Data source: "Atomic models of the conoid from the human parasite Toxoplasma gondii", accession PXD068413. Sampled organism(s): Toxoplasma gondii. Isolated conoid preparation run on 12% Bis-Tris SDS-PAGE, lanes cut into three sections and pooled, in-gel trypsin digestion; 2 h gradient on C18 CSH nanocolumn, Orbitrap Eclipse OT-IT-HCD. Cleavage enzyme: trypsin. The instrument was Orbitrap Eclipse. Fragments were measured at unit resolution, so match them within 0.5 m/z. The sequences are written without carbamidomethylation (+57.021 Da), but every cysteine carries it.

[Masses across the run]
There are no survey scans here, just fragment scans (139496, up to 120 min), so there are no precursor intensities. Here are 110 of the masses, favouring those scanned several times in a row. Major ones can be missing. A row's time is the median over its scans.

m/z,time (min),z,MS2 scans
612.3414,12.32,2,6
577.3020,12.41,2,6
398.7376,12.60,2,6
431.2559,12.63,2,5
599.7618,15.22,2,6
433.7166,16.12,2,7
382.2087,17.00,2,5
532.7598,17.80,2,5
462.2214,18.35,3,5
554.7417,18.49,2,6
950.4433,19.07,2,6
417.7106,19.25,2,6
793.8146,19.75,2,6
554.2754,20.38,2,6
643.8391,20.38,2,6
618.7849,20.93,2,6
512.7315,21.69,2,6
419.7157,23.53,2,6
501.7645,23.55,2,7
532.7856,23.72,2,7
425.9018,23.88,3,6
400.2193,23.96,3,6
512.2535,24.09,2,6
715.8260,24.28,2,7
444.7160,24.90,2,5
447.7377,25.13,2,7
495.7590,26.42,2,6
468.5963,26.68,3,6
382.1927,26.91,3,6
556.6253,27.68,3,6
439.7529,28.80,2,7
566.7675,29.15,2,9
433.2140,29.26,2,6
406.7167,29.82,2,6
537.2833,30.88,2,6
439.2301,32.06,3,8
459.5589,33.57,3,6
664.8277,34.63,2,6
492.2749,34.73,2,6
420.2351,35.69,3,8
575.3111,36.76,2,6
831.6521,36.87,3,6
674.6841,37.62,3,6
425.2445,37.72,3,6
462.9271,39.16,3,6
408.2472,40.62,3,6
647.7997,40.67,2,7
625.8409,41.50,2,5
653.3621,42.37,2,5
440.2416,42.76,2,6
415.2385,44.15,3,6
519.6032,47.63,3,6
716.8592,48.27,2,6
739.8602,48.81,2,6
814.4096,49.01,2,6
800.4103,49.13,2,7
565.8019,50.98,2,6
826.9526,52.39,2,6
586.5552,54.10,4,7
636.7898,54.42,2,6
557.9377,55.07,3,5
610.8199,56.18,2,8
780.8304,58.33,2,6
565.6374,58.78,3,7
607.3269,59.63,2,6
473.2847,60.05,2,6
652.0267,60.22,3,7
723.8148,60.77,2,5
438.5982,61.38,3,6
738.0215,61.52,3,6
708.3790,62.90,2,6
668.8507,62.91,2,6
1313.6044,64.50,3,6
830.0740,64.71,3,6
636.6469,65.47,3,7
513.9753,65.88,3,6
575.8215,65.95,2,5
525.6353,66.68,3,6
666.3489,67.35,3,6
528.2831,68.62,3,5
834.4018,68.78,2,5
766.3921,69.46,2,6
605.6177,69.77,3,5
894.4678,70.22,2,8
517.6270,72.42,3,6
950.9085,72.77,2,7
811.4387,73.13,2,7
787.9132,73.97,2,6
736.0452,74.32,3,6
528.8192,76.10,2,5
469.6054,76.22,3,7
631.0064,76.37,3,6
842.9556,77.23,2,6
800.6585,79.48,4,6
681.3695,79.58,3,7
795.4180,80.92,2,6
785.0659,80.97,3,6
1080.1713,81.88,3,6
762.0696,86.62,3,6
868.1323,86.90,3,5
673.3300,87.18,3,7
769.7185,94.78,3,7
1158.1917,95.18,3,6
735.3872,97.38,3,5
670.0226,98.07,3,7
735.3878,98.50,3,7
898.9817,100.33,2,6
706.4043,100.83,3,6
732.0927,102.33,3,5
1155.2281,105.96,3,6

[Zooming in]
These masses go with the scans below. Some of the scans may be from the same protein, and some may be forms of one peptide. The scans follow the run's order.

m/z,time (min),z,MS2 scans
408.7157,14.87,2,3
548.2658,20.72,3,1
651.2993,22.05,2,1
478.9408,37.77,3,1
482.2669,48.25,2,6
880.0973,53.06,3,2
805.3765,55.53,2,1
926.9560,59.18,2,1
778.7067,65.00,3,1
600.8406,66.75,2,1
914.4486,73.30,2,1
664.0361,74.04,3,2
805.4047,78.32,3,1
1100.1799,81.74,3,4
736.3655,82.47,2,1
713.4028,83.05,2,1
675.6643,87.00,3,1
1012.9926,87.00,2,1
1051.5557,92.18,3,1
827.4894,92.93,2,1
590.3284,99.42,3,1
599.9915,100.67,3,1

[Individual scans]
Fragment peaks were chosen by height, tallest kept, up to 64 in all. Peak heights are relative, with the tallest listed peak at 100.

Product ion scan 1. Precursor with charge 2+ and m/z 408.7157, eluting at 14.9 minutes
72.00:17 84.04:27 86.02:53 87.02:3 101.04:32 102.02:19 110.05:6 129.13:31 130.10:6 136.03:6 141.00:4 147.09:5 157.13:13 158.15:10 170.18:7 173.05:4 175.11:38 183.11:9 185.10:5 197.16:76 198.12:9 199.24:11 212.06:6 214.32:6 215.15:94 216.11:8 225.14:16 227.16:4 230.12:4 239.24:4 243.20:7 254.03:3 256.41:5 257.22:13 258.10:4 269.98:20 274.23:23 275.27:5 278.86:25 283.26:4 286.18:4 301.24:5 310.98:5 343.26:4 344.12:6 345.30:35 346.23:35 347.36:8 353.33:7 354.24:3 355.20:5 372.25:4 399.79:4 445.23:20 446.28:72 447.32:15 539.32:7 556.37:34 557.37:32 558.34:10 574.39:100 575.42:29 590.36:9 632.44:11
Proposed peptide: no confident match

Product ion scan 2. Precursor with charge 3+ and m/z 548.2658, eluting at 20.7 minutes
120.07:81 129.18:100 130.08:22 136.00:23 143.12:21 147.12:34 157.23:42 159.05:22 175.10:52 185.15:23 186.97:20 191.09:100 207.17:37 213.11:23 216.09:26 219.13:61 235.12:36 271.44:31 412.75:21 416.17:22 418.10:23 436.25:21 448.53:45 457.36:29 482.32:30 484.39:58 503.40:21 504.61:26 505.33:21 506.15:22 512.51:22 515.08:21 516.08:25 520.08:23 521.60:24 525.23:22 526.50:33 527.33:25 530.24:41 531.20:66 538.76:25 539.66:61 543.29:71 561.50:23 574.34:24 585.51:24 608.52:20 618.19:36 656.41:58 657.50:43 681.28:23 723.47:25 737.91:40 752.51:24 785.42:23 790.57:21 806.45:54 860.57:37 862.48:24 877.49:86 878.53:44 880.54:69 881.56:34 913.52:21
Proposed peptide: unassigned

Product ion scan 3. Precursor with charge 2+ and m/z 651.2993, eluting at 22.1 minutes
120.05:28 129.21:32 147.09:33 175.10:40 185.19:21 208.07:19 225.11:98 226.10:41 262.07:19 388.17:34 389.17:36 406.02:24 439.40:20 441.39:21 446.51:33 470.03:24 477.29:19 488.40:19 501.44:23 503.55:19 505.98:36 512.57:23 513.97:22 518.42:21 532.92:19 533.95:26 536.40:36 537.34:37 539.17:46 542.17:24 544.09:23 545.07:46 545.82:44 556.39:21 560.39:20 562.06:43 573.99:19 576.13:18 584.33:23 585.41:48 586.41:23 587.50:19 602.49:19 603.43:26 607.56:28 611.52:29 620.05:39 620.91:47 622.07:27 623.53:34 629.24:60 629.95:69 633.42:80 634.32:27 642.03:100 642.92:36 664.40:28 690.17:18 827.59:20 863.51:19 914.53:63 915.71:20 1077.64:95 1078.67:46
Proposed peptide: SHYSYFASSPR [fairly confident, 95%]
Peaks accounted for:
120.05 28 imm. F
129.21 32 ?
147.09 33 ?
175.10 40 y1
185.19 21 ?
208.07 19 ?
225.11 98 b2
226.10 41 ?
262.07 19 ?
388.17 34 b3
389.17 36 ?
406.02 24 ?
439.40 20 ?
441.39 21 ?
446.51 33 ?
470.03 24 ?
477.29 19 ?
488.40 19 ?
501.44 23 ?
503.55 19 ?
505.98 36 ?
512.57 23 ?
513.97 22 ?
518.42 21 ?
532.92 19 ?
533.95 26 ?
536.40 36 ?
537.34 37 ?
539.17 46 y9++
542.17 24 ?
544.09 23 ?
545.07 46 ?
545.82 44 ?
556.39 21 ?
560.39 20 ?
562.06 43 ?
573.99 19 ?
576.13 18 ?
584.33 23 ?
585.41 48 ?
586.41 23 ?
587.50 19 ?
602.49 19 ?
603.43 26 ?
607.56 28 ?
611.52 29 ?
620.05 39 ?
620.91 47 ?
622.07 27 ?
623.53 34 ?
629.24 60 ?
629.95 69 ?
633.42 80 ?
634.32 27 ?
642.03 100 precursor-H2O++
642.92 36 ?
664.40 28 y6
690.17 18 ?
827.59 20 ?
863.51 19 ?
914.53 63 y8
915.71 20 y8 iso1
1077.64 95 y9
1078.67 46 y9 iso1

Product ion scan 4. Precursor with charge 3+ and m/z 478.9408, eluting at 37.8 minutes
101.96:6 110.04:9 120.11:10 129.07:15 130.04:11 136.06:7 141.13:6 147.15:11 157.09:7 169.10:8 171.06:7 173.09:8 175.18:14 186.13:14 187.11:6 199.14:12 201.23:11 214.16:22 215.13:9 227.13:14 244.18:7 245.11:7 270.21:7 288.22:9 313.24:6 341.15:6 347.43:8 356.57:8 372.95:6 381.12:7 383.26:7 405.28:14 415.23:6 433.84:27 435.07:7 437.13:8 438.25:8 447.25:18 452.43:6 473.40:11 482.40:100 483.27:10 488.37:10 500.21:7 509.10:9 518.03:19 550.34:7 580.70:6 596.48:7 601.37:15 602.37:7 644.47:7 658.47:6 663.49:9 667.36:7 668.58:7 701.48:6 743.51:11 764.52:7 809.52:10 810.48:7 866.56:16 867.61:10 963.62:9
Proposed peptide: SSLLAPGPSHTIVR [confident, 99%]
Peaks accounted for:
101.96 6 ?
110.04 9 imm. H
120.11 10 ?
129.07 15 ?
130.04 11 ?
136.06 7 ?
141.13 6 ?
147.15 11 a2
157.09 7 ?
169.10 8 ?
171.06 7 ?
173.09 8 ?
175.18 14 y1
186.13 14 ?
187.11 6 ?
199.14 12 ?
201.23 11 ?
214.16 22 ?
215.13 9 ?
227.13 14 ?
244.18 7 ?
245.11 7 ?
270.21 7 b3-H2O
288.22 9 b3
313.24 6 y5++
341.15 6 ?
347.43 8 ?
356.57 8 ?
372.95 6 ?
381.12 7 ?
383.26 7 ?
405.28 14 y7++
415.23 6 ?
433.84 27 y8++
435.07 7 ?
437.13 8 ?
438.25 8 ?
447.25 18 ?
452.43 6 ?
473.40 11 ?
482.40 100 y9++
483.27 10 ?
488.37 10 y4
500.21 7 ?
509.10 9 ?
518.03 19 y10++
550.34 7 ?
580.70 6 ?
596.48 7 ?
601.37 15 ?
602.37 7 ?
644.47 7 ?
658.47 6 ?
663.49 9 ?
667.36 7 ?
668.58 7 ?
701.48 6 ?
743.51 11 ?
764.52 7 ?
809.52 10 y7
810.48 7 b9
866.56 16 y8
867.61 10 y8 iso1
963.62 9 y9

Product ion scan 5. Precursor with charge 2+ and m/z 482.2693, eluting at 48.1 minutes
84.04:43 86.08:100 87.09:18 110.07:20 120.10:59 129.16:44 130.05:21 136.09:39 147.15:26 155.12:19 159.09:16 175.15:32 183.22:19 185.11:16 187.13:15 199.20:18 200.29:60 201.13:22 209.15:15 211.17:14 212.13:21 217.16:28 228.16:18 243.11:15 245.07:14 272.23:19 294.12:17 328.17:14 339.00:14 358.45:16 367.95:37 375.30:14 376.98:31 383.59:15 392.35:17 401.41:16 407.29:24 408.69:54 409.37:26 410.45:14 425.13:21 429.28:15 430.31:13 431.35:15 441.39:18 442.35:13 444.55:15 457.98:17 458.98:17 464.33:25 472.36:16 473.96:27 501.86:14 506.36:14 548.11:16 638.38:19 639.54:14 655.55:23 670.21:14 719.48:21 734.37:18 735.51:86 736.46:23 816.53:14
Proposed peptide: FPNVVLM[Oxidation]K [leaning, 70%]
Peaks accounted for:
84.04 43 ?
86.08 100 imm. L/I
87.09 18 ?
110.07 20 ?
120.10 59 ?
129.16 44 y1-H2O
130.05 21 ?
136.09 39 ?
147.15 26 y1
155.12 19 ?
159.09 16 ?
175.15 32 ?
183.22 19 ?
185.11 16 ?
187.13 15 ?
199.20 18 ?
200.29 60 ?
201.13 22 ?
209.15 15 ?
211.17 14 ?
212.13 21 ?
217.16 28 a2
228.16 18 ?
243.11 15 ?
245.07 14 b2
272.23 19 ?
294.12 17 y2
328.17 14 ?
339.00 14 ?
358.45 16 ?
367.95 37 ?
375.30 14 ?
376.98 31 ?
383.59 15 ?
392.35 17 ?
401.41 16 ?
407.29 24 y3
408.69 54 y7++
409.37 26 ?
410.45 14 ?
425.13 21 ?
429.28 15 ?
430.31 13 ?
431.35 15 ?
441.39 18 ?
442.35 13 ?
444.55 15 ?
457.98 17 ?
458.98 17 ?
464.33 25 ?
472.36 16 ?
473.96 27 ?
501.86 14 ?
506.36 14 y4
548.11 16 ?
638.38 19 ?
639.54 14 ?
655.55 23 ?
670.21 14 ?
719.48 21 y6
734.37 18 ?
735.51 86 ?
736.46 23 ?
816.53 14 y7

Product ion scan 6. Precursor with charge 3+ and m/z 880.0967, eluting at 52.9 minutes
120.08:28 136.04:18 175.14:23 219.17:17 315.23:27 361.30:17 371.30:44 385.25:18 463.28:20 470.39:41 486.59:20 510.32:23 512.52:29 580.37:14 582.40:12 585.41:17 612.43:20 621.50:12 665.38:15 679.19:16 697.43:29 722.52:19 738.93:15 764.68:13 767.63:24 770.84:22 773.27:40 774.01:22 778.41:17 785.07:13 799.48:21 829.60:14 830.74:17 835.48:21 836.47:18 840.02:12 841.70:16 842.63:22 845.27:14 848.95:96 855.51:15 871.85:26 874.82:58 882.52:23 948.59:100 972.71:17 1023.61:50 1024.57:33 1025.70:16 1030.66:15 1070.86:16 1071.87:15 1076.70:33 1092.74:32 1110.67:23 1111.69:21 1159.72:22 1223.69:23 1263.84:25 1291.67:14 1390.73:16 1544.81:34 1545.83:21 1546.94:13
Proposed peptide: FVNAM[Oxidation]QSSVLPSSYSPASSQHLQR via the M+1 peak [fairly confident, 90%]
Peaks accounted for:
120.08 28 imm. F
136.04 18 imm. Y
175.14 23 y1
219.17 17 a2
315.23 27 ?
361.30 17 b3
371.30 44 ?
385.25 18 ?
463.28 20 ?
470.39 41 ?
486.59 20 ?
510.32 23 ?
512.52 29 y9++
580.37 14 ?
582.40 12 ?
585.41 17 ?
612.43 20 ?
621.50 12 ?
665.38 15 ?
679.19 16 ?
697.43 29 ?
722.52 19 ?
738.93 15 ?
764.68 13 ?
767.63 24 ?
770.84 22 ?
773.27 40 y14++
774.01 22 ?
778.41 17 ?
785.07 13 ?
799.48 21 ?
829.60 14 y15++
830.74 17 ?
835.48 21 ?
836.47 18 ?
840.02 12 ?
841.70 16 ?
842.63 22 ?
845.27 14 ?
848.95 96 ?
855.51 15 y7
871.85 26 ?
874.82 58 ?
882.52 23 ?
948.59 100 ?
972.71 17 ?
1023.61 50 y9
1024.57 33 y9 iso1
1025.70 16 ?
1030.66 15 ?
1070.86 16 ?
1071.87 15 ?
1076.70 33 b10-NH3
1092.74 32 ?
1110.67 23 y10
1111.69 21 ?
1159.72 22 ?
1223.69 23 ?
1263.84 25 ?
1291.67 14 ?
1390.73 16 ?
1544.81 34 y14
1545.83 21 y14 iso1
1546.94 13 ?

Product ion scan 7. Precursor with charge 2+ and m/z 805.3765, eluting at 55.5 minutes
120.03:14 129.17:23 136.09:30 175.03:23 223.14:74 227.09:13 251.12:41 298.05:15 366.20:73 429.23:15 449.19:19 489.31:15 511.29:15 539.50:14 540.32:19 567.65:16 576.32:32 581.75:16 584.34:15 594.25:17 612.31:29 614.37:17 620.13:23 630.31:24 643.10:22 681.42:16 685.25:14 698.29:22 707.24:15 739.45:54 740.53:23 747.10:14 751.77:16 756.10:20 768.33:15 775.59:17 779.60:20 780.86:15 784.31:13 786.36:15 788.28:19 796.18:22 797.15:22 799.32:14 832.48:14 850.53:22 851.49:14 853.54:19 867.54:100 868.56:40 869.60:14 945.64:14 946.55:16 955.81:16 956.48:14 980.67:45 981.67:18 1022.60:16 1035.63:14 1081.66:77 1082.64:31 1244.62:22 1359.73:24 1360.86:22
Proposed peptide: SYDYTIQYSSINR [confident, 99%]
Peaks accounted for:
120.03 14 ?
129.17 23 ?
136.09 30 imm. Y
175.03 23 ?
223.14 74 a2
227.09 13 ?
251.12 41 b2
298.05 15 ?
366.20 73 b3
429.23 15 ?
449.19 19 ?
489.31 15 y4
511.29 15 b4-H2O
539.50 14 ?
540.32 19 ?
567.65 16 ?
576.32 32 y5
581.75 16 ?
584.34 15 ?
594.25 17 ?
612.31 29 b5-H2O
614.37 17 ?
620.13 23 ?
630.31 24 b5
643.10 22 ?
681.42 16 ?
685.25 14 ?
698.29 22 ?
707.24 15 ?
739.45 54 y6
740.53 23 y6 iso1
747.10 14 ?
751.77 16 ?
756.10 20 ?
768.33 15 ?
775.59 17 ?
779.60 20 ?
780.86 15 ?
784.31 13 ?
786.36 15 ?
788.28 19 ?
796.18 22 ?
797.15 22 ?
799.32 14 ?
832.48 14 ?
850.53 22 ?
851.49 14 ?
853.54 19 ?
867.54 100 y7
868.56 40 y7 iso1
869.60 14 ?
945.64 14 ?
946.55 16 ?
955.81 16 ?
956.48 14 ?
980.67 45 y8
981.67 18 y8 iso1
1022.60 16 ?
1035.63 14 ?
1081.66 77 y9
1082.64 31 y9 iso1
1244.62 22 y10
1359.73 24 y11
1360.86 22 y11 iso1

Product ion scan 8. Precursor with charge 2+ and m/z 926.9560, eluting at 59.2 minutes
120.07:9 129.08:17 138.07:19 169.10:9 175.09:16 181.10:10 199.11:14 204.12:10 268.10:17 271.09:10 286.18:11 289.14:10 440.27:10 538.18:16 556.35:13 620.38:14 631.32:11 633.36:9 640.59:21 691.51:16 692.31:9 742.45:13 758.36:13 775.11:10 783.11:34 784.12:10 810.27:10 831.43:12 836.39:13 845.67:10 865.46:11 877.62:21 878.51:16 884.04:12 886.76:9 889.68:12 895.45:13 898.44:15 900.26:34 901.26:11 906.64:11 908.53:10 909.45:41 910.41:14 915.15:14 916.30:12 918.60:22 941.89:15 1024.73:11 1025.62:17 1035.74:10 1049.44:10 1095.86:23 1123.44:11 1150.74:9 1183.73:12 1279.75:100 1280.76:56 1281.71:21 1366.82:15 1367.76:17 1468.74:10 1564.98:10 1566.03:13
Proposed peptide: GGSSPTSPSAFSVATSVASR [confident, 99%]
Peaks accounted for:
120.07 9 imm. F
129.08 17 ?
138.07 19 ?
169.10 9 ?
175.09 16 y1
181.10 10 ?
199.11 14 ?
204.12 10 ?
268.10 17 ?
271.09 10 ?
286.18 11 ?
289.14 10 b4
440.27 10 ?
538.18 16 ?
556.35 13 b7-H2O
620.38 14 y6
631.32 11 ?
633.36 9 ?
640.59 21 y13++
691.51 16 y7
692.31 9 y7 iso1
742.45 13 ?
758.36 13 b9
775.11 10 ?
783.11 34 y16++
784.12 10 ?
810.27 10 ?
831.43 12 ?
836.39 13 ?
845.67 10 ?
865.46 11 ?
877.62 21 y9
878.51 16 ?
884.04 12 ?
886.76 9 ?
889.68 12 ?
895.45 13 ?
898.44 15 ?
900.26 34 ?
901.26 11 ?
906.64 11 ?
908.53 10 ?
909.45 41 ?
910.41 14 ?
915.15 14 ?
916.30 12 ?
918.60 22 ?
941.89 15 ?
1024.73 11 y10
1025.62 17 ?
1035.74 10 ?
1049.44 10 ?
1095.86 23 ?
1123.44 11 ?
1150.74 9 ?
1183.73 12 ?
1279.75 100 y13
1280.76 56 y13 iso1
1281.71 21 ?
1366.82 15 y14
1367.76 17 ?
1468.74 10 ?
1564.98 10 y16
1566.03 13 ?

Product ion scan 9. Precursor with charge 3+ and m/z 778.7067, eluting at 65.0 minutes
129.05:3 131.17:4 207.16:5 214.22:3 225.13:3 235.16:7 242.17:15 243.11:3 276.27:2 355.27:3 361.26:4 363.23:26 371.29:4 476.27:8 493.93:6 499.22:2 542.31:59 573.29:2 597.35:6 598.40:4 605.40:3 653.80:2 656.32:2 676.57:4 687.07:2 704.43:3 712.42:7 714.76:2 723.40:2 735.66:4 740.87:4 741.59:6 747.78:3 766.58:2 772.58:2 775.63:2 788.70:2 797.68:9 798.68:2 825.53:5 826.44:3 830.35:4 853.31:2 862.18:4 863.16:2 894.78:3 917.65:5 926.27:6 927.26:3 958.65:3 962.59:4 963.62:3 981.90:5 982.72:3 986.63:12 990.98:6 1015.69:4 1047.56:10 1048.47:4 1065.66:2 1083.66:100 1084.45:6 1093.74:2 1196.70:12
Proposed peptide: IQLEQEIENM[Oxidation]GAHLNAYTSR via the M+1 peak [doubtful, 30%]
Peaks accounted for:
129.05 3 ?
131.17 4 ?
207.16 5 ?
214.22 3 a2
225.13 3 b2-NH3
235.16 7 ?
242.17 15 b2
243.11 3 ?
276.27 2 ?
355.27 3 b3
361.26 4 ?
363.23 26 y3
371.29 4 ?
476.27 8 ?
493.93 6 ?
499.22 2 ?
542.31 59 ?
573.29 2 ?
597.35 6 y5
598.40 4 ?
605.40 3 ?
653.80 2 ?
656.32 2 ?
676.57 4 ?
687.07 2 ?
704.43 3 ?
712.42 7 ?
714.76 2 ?
723.40 2 b6-H2O
735.66 4 ?
740.87 4 ?
741.59 6 b6
747.78 3 ?
766.58 2 ?
772.58 2 ?
775.63 2 ?
788.70 2 ?
797.68 9 ?
798.68 2 ?
825.53 5 ?
826.44 3 ?
830.35 4 ?
853.31 2 ?
862.18 4 ?
863.16 2 ?
894.78 3 ?
917.65 5 ?
926.27 6 ?
927.26 3 ?
958.65 3 ?
962.59 4 ?
963.62 3 ?
981.90 5 ?
982.72 3 ?
986.63 12 ?
990.98 6 ?
1015.69 4 ?
1047.56 10 ?
1048.47 4 ?
1065.66 2 ?
1083.66 100 ?
1084.45 6 ?
1093.74 2 ?
1196.70 12 ?

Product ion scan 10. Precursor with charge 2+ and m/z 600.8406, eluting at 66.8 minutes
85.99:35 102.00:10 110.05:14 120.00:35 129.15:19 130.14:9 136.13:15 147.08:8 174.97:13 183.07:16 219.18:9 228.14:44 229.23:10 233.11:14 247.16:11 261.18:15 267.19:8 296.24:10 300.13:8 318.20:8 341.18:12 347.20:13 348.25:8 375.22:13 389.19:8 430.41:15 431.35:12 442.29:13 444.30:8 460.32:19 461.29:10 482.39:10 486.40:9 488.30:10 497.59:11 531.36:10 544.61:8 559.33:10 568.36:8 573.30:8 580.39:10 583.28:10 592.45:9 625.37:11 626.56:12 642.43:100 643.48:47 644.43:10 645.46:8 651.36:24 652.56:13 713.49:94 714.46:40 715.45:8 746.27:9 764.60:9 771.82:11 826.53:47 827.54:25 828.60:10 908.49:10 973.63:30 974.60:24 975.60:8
Proposed peptide: GAVFLAPDVVGR [confident, 99%]
Peaks accounted for:
85.99 35 imm. L/I
102.00 10 ?
110.05 14 ?
120.00 35 imm. F
129.15 19 b2
130.14 9 ?
136.13 15 ?
147.08 8 ?
174.97 13 ?
183.07 16 ?
219.18 9 ?
228.14 44 b3
229.23 10 ?
233.11 14 ?
247.16 11 ?
261.18 15 ?
267.19 8 ?
296.24 10 ?
300.13 8 ?
318.20 8 ?
341.18 12 ?
347.20 13 a4
348.25 8 ?
375.22 13 b4
389.19 8 ?
430.41 15 y4
431.35 12 ?
442.29 13 ?
444.30 8 ?
460.32 19 a5
461.29 10 ?
482.39 10 ?
486.40 9 ?
488.30 10 b5
497.59 11 ?
531.36 10 a6
544.61 8 ?
559.33 10 b6
568.36 8 ?
573.30 8 ?
580.39 10 ?
583.28 10 ?
592.45 9 ?
625.37 11 y6-NH3
626.56 12 ?
642.43 100 y6
643.48 47 y6 iso1
644.43 10 ?
645.46 8 ?
651.36 24 ?
652.56 13 ?
713.49 94 y7
714.46 40 y7 iso1
715.45 8 ?
746.27 9 ?
764.60 9 ?
771.82 11 ?
826.53 47 y8
827.54 25 y8 iso1
828.60 10 ?
908.49 10 ?
973.63 30 y9
974.60 24 y9 iso1
975.60 8 ?

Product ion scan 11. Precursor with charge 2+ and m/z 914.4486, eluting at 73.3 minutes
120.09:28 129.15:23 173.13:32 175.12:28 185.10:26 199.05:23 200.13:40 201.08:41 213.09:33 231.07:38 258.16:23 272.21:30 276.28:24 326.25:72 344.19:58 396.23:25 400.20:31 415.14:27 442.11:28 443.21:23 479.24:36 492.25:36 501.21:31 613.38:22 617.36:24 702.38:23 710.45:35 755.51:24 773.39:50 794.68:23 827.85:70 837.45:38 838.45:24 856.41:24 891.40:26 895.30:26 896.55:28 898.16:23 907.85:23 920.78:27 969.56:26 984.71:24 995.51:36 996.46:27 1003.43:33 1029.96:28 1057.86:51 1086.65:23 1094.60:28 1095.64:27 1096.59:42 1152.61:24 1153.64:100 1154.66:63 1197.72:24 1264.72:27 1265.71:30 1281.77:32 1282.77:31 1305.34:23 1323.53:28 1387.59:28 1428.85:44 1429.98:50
Proposed peptide: SLAQFQGTGDIFASETR [confident, 99%]
Peaks accounted for:
120.09 28 imm. F
129.15 23 ?
173.13 32 a2
175.12 28 y1
185.10 26 ?
199.05 23 ?
200.13 40 ?
201.08 41 b2
213.09 33 ?
231.07 38 ?
258.16 23 y2-H2O
272.21 30 b3
276.28 24 y2
326.25 72 ?
344.19 58 ?
396.23 25 ?
400.20 31 b4
415.14 27 ?
442.11 28 ?
443.21 23 ?
479.24 36 ?
492.25 36 y4
501.21 31 ?
613.38 22 ?
617.36 24 ?
702.38 23 ?
710.45 35 y6
755.51 24 ?
773.39 50 ?
794.68 23 ?
827.85 70 ?
837.45 38 ?
838.45 24 ?
856.41 24 ?
891.40 26 ?
895.30 26 ?
896.55 28 ?
898.16 23 ?
907.85 23 ?
920.78 27 ?
969.56 26 ?
984.71 24 ?
995.51 36 y9
996.46 27 y9 iso1
1003.43 33 ?
1029.96 28 ?
1057.86 51 ?
1086.65 23 ?
1094.60 28 ?
1095.64 27 ?
1096.59 42 y10
1152.61 24 ?
1153.64 100 y11
1154.66 63 y11 iso1
1197.72 24 ?
1264.72 27 y12-NH3
1265.71 30 b12
1281.77 32 y12
1282.77 31 y12 iso1
1305.34 23 ?
1323.53 28 ?
1387.59 28 ?
1428.85 44 y13
1429.98 50 y13 iso1

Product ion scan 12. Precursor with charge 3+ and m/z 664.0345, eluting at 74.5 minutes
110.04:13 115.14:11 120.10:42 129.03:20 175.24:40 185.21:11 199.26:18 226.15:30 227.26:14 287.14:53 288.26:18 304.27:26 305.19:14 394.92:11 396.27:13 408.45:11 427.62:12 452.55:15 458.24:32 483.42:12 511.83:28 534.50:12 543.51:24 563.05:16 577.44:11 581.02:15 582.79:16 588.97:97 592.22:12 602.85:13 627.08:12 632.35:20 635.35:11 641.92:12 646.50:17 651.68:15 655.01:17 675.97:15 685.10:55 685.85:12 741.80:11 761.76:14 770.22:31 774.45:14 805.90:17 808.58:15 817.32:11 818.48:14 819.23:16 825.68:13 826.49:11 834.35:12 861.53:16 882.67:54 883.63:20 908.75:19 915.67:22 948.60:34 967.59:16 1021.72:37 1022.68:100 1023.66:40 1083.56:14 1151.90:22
Proposed peptide: LLPQGIPWHSSAASVLSAR [confident, 98%]
Peaks accounted for:
110.04 13 imm. H
115.14 11 ?
120.10 42 ?
129.03 20 ?
175.24 40 y1
185.21 11 ?
199.26 18 a2
226.15 30 ?
227.26 14 ?
287.14 53 ?
288.26 18 ?
304.27 26 ?
305.19 14 ?
394.92 11 ?
396.27 13 ?
408.45 11 ?
427.62 12 ?
452.55 15 ?
458.24 32 ?
483.42 12 ?
511.83 28 ?
534.50 12 ?
543.51 24 y11++
563.05 16 ?
577.44 11 ?
581.02 15 ?
582.79 16 ?
588.97 97 y17+++
592.22 12 ?
602.85 13 ?
627.08 12 ?
632.35 20 y6
635.35 11 ?
641.92 12 ?
646.50 17 ?
651.68 15 ?
655.01 17 ?
675.97 15 ?
685.10 55 y13++
685.85 12 ?
741.80 11 y14++
761.76 14 ?
770.22 31 y15++
774.45 14 y8
805.90 17 ?
808.58 15 ?
817.32 11 ?
818.48 14 ?
819.23 16 ?
825.68 13 ?
826.49 11 ?
834.35 12 y16++
861.53 16 y9
882.67 54 y17++
883.63 20 ?
908.75 19 b18++
915.67 22 ?
948.60 34 y10
967.59 16 ?
1021.72 37 ?
1022.68 100 ?
1023.66 40 ?
1083.56 14 ?
1151.90 22 ?

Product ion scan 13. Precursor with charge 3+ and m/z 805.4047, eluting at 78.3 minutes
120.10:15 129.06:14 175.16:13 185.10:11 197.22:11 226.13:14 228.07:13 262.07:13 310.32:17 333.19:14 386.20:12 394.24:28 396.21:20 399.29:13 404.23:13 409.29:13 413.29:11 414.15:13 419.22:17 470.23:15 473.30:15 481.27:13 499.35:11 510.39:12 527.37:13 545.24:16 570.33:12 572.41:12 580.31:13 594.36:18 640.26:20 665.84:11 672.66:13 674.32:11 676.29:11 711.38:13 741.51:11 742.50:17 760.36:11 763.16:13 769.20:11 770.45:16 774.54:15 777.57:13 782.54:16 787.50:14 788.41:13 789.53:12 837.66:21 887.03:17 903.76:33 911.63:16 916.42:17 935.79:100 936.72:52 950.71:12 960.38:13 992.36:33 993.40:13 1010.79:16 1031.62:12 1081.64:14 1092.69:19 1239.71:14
Proposed peptide: STGSVLPVSEAM[Oxidation]SAAVEAAAVASHR [confident, 99%]
Peaks accounted for:
120.10 15 ?
129.06 14 ?
175.16 13 y1
185.10 11 ?
197.22 11 ?
226.13 14 ?
228.07 13 b3-H2O
262.07 13 ?
310.32 17 ?
333.19 14 b4
386.20 12 ?
394.24 28 ?
396.21 20 ?
399.29 13 y3
404.23 13 ?
409.29 13 ?
413.29 11 ?
414.15 13 y13+++ or b5-H2O
419.22 17 ?
470.23 15 y4
473.30 15 ?
481.27 13 ?
499.35 11 ?
510.39 12 ?
527.37 13 b6-H2O
545.24 16 b6
570.33 12 ?
572.41 12 ?
580.31 13 ?
594.36 18 ?
640.26 20 y6
665.84 11 ?
672.66 13 ?
674.32 11 ?
676.29 11 ?
711.38 13 y7
741.51 11 b8
742.50 17 ?
760.36 11 ?
763.16 13 ?
769.20 11 ?
770.45 16 ?
774.54 15 ?
777.57 13 ?
782.54 16 y8
787.50 14 ?
788.41 13 ?
789.53 12 ?
837.66 21 y17++
887.03 17 y18++
903.76 33 ?
911.63 16 y9
916.42 17 ?
935.79 100 y19++
936.72 52 ?
950.71 12 ?
960.38 13 ?
992.36 33 y20++
993.40 13 ?
1010.79 16 y10
1031.62 12 ?
1081.64 14 y11
1092.69 19 ?
1239.71 14 y13

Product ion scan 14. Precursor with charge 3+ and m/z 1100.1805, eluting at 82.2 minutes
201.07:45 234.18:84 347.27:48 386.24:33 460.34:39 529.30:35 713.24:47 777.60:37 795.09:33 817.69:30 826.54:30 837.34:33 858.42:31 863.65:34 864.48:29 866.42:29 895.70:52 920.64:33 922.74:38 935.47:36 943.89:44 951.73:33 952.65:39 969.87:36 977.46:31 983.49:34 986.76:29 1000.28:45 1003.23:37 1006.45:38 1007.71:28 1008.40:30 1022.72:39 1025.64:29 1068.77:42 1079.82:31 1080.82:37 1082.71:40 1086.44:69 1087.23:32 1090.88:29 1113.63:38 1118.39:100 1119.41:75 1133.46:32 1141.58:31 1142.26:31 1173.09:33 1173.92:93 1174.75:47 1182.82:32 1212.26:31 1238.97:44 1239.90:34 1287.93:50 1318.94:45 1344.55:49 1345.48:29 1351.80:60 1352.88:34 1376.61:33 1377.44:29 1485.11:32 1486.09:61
Proposed peptide: no confident match

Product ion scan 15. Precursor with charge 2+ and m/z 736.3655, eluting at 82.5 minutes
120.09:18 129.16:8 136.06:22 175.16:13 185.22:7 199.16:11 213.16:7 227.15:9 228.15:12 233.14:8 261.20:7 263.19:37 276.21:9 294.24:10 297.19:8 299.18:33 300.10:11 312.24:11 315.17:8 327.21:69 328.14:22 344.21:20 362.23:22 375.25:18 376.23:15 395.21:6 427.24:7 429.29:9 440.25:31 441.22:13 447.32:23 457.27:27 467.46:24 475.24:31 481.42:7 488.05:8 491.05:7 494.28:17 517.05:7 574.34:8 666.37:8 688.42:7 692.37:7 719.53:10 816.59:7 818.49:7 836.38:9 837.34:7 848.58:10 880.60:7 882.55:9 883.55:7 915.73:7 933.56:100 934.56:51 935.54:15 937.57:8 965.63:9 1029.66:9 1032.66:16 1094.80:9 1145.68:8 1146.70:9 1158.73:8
Proposed peptide: YYIVPGIGDFGDR [confident, 99%]
Peaks accounted for:
120.09 18 imm. F
129.16 8 ?
136.06 22 ?
175.16 13 y1
185.22 7 ?
199.16 11 ?
213.16 7 ?
227.15 9 ?
228.15 12 ?
233.14 8 ?
261.20 7 ?
263.19 37 ?
276.21 9 ?
294.24 10 ?
297.19 8 ?
299.18 33 a2
300.10 11 ?
312.24 11 ?
315.17 8 ?
327.21 69 b2
328.14 22 ?
344.21 20 ?
362.23 22 ?
375.25 18 ?
376.23 15 ?
395.21 6 ?
427.24 7 ?
429.29 9 ?
440.25 31 b3
441.22 13 ?
447.32 23 ?
457.27 27 ?
467.46 24 y9++
475.24 31 ?
481.42 7 ?
488.05 8 ?
491.05 7 ?
494.28 17 y4
517.05 7 y10++
574.34 8 ?
666.37 8 y6
688.42 7 ?
692.37 7 ?
719.53 10 ?
816.59 7 ?
818.49 7 y8-H2O
836.38 9 y8
837.34 7 ?
848.58 10 ?
880.60 7 ?
882.55 9 ?
883.55 7 ?
915.73 7 ?
933.56 100 y9
934.56 51 y9 iso1
935.54 15 ?
937.57 8 ?
965.63 9 ?
1029.66 9 ?
1032.66 16 y10
1094.80 9 ?
1145.68 8 y11
1146.70 9 ?
1158.73 8 ?

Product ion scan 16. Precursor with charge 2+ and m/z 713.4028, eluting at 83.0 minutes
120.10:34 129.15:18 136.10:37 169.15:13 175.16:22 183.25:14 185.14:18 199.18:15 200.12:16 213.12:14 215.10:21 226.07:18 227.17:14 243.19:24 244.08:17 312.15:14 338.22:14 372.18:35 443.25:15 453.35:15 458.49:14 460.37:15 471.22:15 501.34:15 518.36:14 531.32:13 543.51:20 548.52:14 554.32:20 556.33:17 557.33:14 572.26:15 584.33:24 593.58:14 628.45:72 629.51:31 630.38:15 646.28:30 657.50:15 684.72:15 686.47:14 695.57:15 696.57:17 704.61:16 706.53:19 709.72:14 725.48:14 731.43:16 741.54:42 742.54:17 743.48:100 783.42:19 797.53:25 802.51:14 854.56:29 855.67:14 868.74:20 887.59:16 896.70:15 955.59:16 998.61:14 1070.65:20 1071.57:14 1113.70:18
Proposed peptide: ELIDTLLPADVAR [confident, 99%]
Peaks accounted for:
120.10 34 ?
129.15 18 ?
136.10 37 ?
169.15 13 ?
175.16 22 y1
183.25 14 ?
185.14 18 ?
199.18 15 ?
200.12 16 ?
213.12 14 ?
215.10 21 a2
226.07 18 ?
227.17 14 ?
243.19 24 b2
244.08 17 ?
312.15 14 ?
338.22 14 b3-H2O
372.18 35 ?
443.25 15 a4 or y4-NH3
453.35 15 b4-H2O
458.49 14 ?
460.37 15 y4
471.22 15 b4
501.34 15 ?
518.36 14 ?
531.32 13 y5
543.51 20 ?
548.52 14 ?
554.32 20 b5-H2O
556.33 17 ?
557.33 14 ?
572.26 15 b5
584.33 24 ?
593.58 14 ?
628.45 72 y6
629.51 31 y6 iso1
630.38 15 ?
646.28 30 ?
657.50 15 ?
684.72 15 ?
686.47 14 ?
695.57 15 ?
696.57 17 ?
704.61 16 precursor-H2O++
706.53 19 ?
709.72 14 ?
725.48 14 ?
731.43 16 ?
741.54 42 y7
742.54 17 y7 iso1
743.48 100 ?
783.42 19 ?
797.53 25 ?
802.51 14 ?
854.56 29 y8
855.67 14 y8 iso1
868.74 20 ?
887.59 16 ?
896.70 15 ?
955.59 16 y9
998.61 14 ?
1070.65 20 y10
1071.57 14 y10 iso1
1113.70 18 ?

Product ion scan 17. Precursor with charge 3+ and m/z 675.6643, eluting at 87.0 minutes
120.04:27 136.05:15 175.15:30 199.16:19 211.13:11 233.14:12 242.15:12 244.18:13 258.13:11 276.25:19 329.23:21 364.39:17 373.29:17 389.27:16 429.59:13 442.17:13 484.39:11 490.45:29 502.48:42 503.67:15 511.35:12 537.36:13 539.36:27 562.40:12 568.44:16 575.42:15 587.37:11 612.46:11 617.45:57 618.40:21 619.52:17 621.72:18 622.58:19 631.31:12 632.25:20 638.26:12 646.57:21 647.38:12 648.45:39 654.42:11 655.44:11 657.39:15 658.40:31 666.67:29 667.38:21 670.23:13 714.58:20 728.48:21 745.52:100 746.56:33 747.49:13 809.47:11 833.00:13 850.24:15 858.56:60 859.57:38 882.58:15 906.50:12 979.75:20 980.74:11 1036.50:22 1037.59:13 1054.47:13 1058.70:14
Proposed peptide: YSTNDQEESILQDIITR [confident, 99%]
Peaks accounted for:
120.04 27 ?
136.05 15 ?
175.15 30 y1
199.16 19 ?
211.13 11 ?
233.14 12 b2-H2O
242.15 12 ?
244.18 13 ?
258.13 11 ?
276.25 19 y2
329.23 21 ?
364.39 17 ?
373.29 17 y6++
389.27 16 y3
429.59 13 ?
442.17 13 ?
484.39 11 b8++ or y4-H2O
490.45 29 ?
502.48 42 y4
503.67 15 y4 iso1
511.35 12 ?
537.36 13 ?
539.36 27 ?
562.40 12 ?
568.44 16 ?
575.42 15 b10-H2O++
587.37 11 ?
612.46 11 ?
617.45 57 y5
618.40 21 y5 iso1
619.52 17 ?
621.72 18 ?
622.58 19 ?
631.31 12 ?
632.25 20 ?
638.26 12 ?
646.57 21 ?
647.38 12 ?
648.45 39 ?
654.42 11 ?
655.44 11 ?
657.39 15 ?
658.40 31 y11++
666.67 29 ?
667.38 21 ?
670.23 13 ?
714.58 20 ?
728.48 21 y6-NH3
745.52 100 y6
746.56 33 y6 iso1
747.49 13 ?
809.47 11 ?
833.00 13 ?
850.24 15 ?
858.56 60 y7
859.57 38 y7 iso1
882.58 15 ?
906.50 12 ?
979.75 20 ?
980.74 11 ?
1036.50 22 b9-H2O
1037.59 13 b9-H2O iso1
1054.47 13 b9
1058.70 14 y9

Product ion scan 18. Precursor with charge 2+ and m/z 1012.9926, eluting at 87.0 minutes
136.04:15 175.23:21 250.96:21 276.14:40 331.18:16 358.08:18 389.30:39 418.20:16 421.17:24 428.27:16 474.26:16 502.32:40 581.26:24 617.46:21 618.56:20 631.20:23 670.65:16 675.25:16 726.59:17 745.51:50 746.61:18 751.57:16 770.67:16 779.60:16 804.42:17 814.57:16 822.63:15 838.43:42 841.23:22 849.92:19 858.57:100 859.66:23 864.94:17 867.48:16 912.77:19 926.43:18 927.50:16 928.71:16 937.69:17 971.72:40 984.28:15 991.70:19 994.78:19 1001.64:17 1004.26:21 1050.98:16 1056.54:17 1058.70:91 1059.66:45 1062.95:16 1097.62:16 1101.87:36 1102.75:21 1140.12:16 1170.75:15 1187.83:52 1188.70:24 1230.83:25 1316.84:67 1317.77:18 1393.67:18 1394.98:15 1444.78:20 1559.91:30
Same neutral mass as scan 17, in a different charge state and at about the same time. The peaks in common include scan 17's y1, y2, y3, y4, y5, y6, y7 and y9.
Proposed peptide: YSTNDQEESILQDIITR [confident, 99%]
Peaks accounted for:
136.04 15 ?
175.23 21 y1
250.96 21 ?
276.14 40 y2
331.18 16 ?
358.08 18 ?
389.30 39 y3
418.20 16 ?
421.17 24 ?
428.27 16 ?
474.26 16 ?
502.32 40 y4
581.26 24 b5
617.46 21 y5
618.56 20 ?
631.20 23 ?
670.65 16 ?
675.25 16 ?
726.59 17 ?
745.51 50 y6
746.61 18 y6 iso1
751.57 16 ?
770.67 16 ?
779.60 16 ?
804.42 17 ?
814.57 16 ?
822.63 15 ?
838.43 42 b7
841.23 22 ?
849.92 19 ?
858.57 100 y7
859.66 23 y7 iso1
864.94 17 ?
867.48 16 ?
912.77 19 ?
926.43 18 ?
927.50 16 ?
928.71 16 ?
937.69 17 ?
971.72 40 y8
984.28 15 ?
991.70 19 ?
994.78 19 ?
1001.64 17 ?
1004.26 21 precursor-H2O++
1050.98 16 ?
1056.54 17 ?
1058.70 91 y9
1059.66 45 y9 iso1
1062.95 16 ?
1097.62 16 ?
1101.87 36 ?
1102.75 21 ?
1140.12 16 ?
1170.75 15 y10-NH3
1187.83 52 y10
1188.70 24 y10 iso1
1230.83 25 ?
1316.84 67 y11
1317.77 18 y11 iso1
1393.67 18 ?
1394.98 15 ?
1444.78 20 y12
1559.91 30 y13

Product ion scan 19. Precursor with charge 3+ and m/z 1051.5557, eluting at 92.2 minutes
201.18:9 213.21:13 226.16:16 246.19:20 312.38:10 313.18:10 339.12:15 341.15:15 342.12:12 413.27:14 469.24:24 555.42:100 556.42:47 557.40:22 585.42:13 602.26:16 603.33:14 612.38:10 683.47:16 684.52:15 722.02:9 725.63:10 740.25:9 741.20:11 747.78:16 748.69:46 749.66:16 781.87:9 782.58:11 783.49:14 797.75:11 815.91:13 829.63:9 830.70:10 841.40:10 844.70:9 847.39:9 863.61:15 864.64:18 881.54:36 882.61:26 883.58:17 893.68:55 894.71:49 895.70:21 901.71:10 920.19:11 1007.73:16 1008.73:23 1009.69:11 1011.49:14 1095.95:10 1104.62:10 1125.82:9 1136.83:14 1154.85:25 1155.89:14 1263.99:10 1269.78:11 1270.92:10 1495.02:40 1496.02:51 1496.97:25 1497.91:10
Proposed peptide: no reliable match

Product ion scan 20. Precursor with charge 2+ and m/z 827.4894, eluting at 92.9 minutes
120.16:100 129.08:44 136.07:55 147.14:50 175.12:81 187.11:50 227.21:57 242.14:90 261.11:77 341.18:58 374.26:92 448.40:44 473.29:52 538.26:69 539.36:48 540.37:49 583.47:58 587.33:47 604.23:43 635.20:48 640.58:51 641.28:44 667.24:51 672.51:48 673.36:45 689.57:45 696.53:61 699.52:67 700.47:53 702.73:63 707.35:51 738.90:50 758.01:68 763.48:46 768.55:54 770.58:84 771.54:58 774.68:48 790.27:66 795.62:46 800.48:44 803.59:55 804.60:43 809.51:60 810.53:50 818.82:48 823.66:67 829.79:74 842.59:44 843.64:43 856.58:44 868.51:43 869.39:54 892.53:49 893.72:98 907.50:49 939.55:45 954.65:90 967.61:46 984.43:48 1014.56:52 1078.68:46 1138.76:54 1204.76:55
Proposed peptide: IIFVNILAAPQGIER [confident, 99%]
Peaks accounted for:
120.16 100 imm. F
129.08 44 ?
136.07 55 ?
147.14 50 ?
175.12 81 y1
187.11 50 ?
227.21 57 b2
242.14 90 ?
261.11 77 ?
341.18 58 ?
374.26 92 b3
448.40 44 ?
473.29 52 b4
538.26 69 ?
539.36 48 ?
540.37 49 ?
583.47 58 ?
587.33 47 b5
604.23 43 ?
635.20 48 ?
640.58 51 ?
641.28 44 ?
667.24 51 ?
672.51 48 ?
673.36 45 ?
689.57 45 ?
696.53 61 ?
699.52 67 y6
700.47 53 ?
702.73 63 ?
707.35 51 ?
738.90 50 ?
758.01 68 ?
763.48 46 ?
768.55 54 ?
770.58 84 y7
771.54 58 ?
774.68 48 ?
790.27 66 ?
795.62 46 ?
800.48 44 ?
803.59 55 ?
804.60 43 ?
809.51 60 ?
810.53 50 ?
818.82 48 precursor-H2O++
823.66 67 ?
829.79 74 ?
842.59 44 ?
843.64 43 ?
856.58 44 ?
868.51 43 ?
869.39 54 ?
892.53 49 ?
893.72 98 ?
907.50 49 ?
939.55 45 ?
954.65 90 y9
967.61 46 ?
984.43 48 ?
1014.56 52 ?
1078.68 46 ?
1138.76 54 ?
1204.76 55 ?

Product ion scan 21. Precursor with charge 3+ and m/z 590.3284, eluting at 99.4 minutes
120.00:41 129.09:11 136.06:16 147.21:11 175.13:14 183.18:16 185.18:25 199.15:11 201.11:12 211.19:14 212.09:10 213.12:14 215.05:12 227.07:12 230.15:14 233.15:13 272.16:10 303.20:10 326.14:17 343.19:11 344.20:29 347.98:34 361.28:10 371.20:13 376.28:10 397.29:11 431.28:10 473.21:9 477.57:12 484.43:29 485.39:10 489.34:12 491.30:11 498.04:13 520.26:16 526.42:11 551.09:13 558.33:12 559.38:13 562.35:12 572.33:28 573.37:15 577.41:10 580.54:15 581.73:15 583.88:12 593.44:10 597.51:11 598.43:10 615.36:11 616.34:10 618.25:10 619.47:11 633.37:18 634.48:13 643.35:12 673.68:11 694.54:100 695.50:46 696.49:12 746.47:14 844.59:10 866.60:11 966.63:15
Proposed peptide: M[Oxidation]DSVALLNDVPLLVPR via the M+1 peak [confident, 99%]
Peaks accounted for:
120.00 41 a1
129.09 11 ?
136.06 16 ?
147.21 11 ?
175.13 14 y1
183.18 16 ?
185.18 25 ?
199.15 11 ?
201.11 12 ?
211.19 14 ?
212.09 10 ?
213.12 14 ?
215.05 12 ?
227.07 12 ?
230.15 14 ?
233.15 13 ?
272.16 10 y2
303.20 10 ?
326.14 17 ?
343.19 11 ?
344.20 29 ?
347.98 34 y6++
361.28 10 ?
371.20 13 y3
376.28 10 ?
397.29 11 ?
431.28 10 ?
473.21 9 ?
477.57 12 ?
484.43 29 y4
485.39 10 y4 iso1
489.34 12 ?
491.30 11 ?
498.04 13 ?
520.26 16 b5
526.42 11 ?
551.09 13 ?
558.33 12 ?
559.38 13 ?
562.35 12 ?
572.33 28 ?
573.37 15 ?
577.41 10 ?
580.54 15 ?
581.73 15 ?
583.88 12 ?
593.44 10 ?
597.51 11 y5
598.43 10 ?
615.36 11 b6-H2O
616.34 10 ?
618.25 10 ?
619.47 11 ?
633.37 18 b6
634.48 13 ?
643.35 12 ?
673.68 11 ?
694.54 100 y6
695.50 46 y6 iso1
696.49 12 ?
746.47 14 b7
844.59 10 ?
866.60 11 ?
966.63 15 ?

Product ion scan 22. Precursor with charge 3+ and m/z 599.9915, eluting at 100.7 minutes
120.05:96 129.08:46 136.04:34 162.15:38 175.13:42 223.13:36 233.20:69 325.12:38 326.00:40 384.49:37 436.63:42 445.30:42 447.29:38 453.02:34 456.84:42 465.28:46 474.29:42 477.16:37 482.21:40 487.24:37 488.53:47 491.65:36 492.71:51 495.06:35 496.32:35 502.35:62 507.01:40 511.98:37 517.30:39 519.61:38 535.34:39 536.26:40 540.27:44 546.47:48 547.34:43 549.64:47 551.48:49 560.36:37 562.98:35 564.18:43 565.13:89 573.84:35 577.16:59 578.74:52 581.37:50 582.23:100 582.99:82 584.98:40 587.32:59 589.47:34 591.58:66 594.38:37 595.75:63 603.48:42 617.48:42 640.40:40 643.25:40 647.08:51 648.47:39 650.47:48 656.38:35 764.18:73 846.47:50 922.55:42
Proposed peptide: no peptide assigned

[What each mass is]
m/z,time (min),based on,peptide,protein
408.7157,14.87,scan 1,unassigned,-
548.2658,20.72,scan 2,unassigned,-
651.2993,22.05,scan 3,SHYSYFASSPR,"Inorganic anion transporter, sulfate permease (SulP) family protein (S8FBE7)"
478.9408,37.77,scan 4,SSLLAPGPSHTIVR,"Inorganic anion transporter, sulfate permease (SulP) family protein (S8FBE7)"
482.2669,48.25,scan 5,FPNVVLM[Oxidation]K (uncertain),"uprt, if the peptide is right"
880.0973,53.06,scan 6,FVNAM[Oxidation]QSSVLPSSYSPASSQHLQR via the M+1 peak,Uncharacterized protein (A0A7J6K1L6)
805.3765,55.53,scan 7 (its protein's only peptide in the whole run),SYDYTIQYSSINR,SSRP1 (rests on one peptide)
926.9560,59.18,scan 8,GGSSPTSPSAFSVATSVASR,Uncharacterized protein (A0A7J6K1L6)
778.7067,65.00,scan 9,IQLEQEIENM[Oxidation]GAHLNAYTSR via the M+1 peak (only a guess),"Peptidase M16 family potein, putative (A0A125YS93), if the peptide is right"
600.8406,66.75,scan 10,GAVFLAPDVVGR,Uncharacterized protein (A0A7J6K1L6)
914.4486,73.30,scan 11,SLAQFQGTGDIFASETR,Uncharacterized protein (A0A7J6K1L6)
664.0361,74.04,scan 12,LLPQGIPWHSSAASVLSAR,Uncharacterized protein (A0A7J6K1L6)
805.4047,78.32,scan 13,STGSVLPVSEAM[Oxidation]SAAVEAAAVASHR,Uncharacterized protein (A0A7J6K1L6)
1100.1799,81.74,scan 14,unassigned,-
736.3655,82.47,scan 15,YYIVPGIGDFGDR,uprt
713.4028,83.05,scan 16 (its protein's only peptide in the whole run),ELIDTLLPADVAR,RAP domain-containing protein (A0A125YR53) (rests on one peptide)
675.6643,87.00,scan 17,YSTNDQEESILQDIITR,uprt
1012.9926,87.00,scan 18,YSTNDQEESILQDIITR,uprt
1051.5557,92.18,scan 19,unassigned,-
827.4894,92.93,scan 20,IIFVNILAAPQGIER,uprt
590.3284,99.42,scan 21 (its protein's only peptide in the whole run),M[Oxidation]DSVALLNDVPLLVPR via the M+1 peak,SSRP1 (rests on one peptide)
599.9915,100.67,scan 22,unassigned,-

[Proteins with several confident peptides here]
- Scans 3 and 4: 2 peptides of Inorganic anion transporter, sulfate permease (SulP) family protein (TGME49_287230, S8FBE7). These scans cover residues 77-101 of its 675 residues.
- Scans 6, 8, 10, 11, 12 and 13: 6 peptides of Uncharacterized protein (TGRH88_046260, A0A7J6K1L6). These scans cover residues 96-107, 391-410, 432-456, 512-530, 571-587 and 685-708 of its 899 residues.
- Scans 7 and 21: 2 peptides of FACT complex subunit SSRP1 (SSRP1, A0A125YVQ6). These scans cover residues 225-240 and 258-270 of its 539 residues.
- Scans 15, 17, 18 and 20: 3 peptides of Uracil phosphoribosyltransferase (uprt, Q26998). These scans cover residues 16-32, 190-204 and 227-239 of its 244 residues. Scan 5 may belong here too.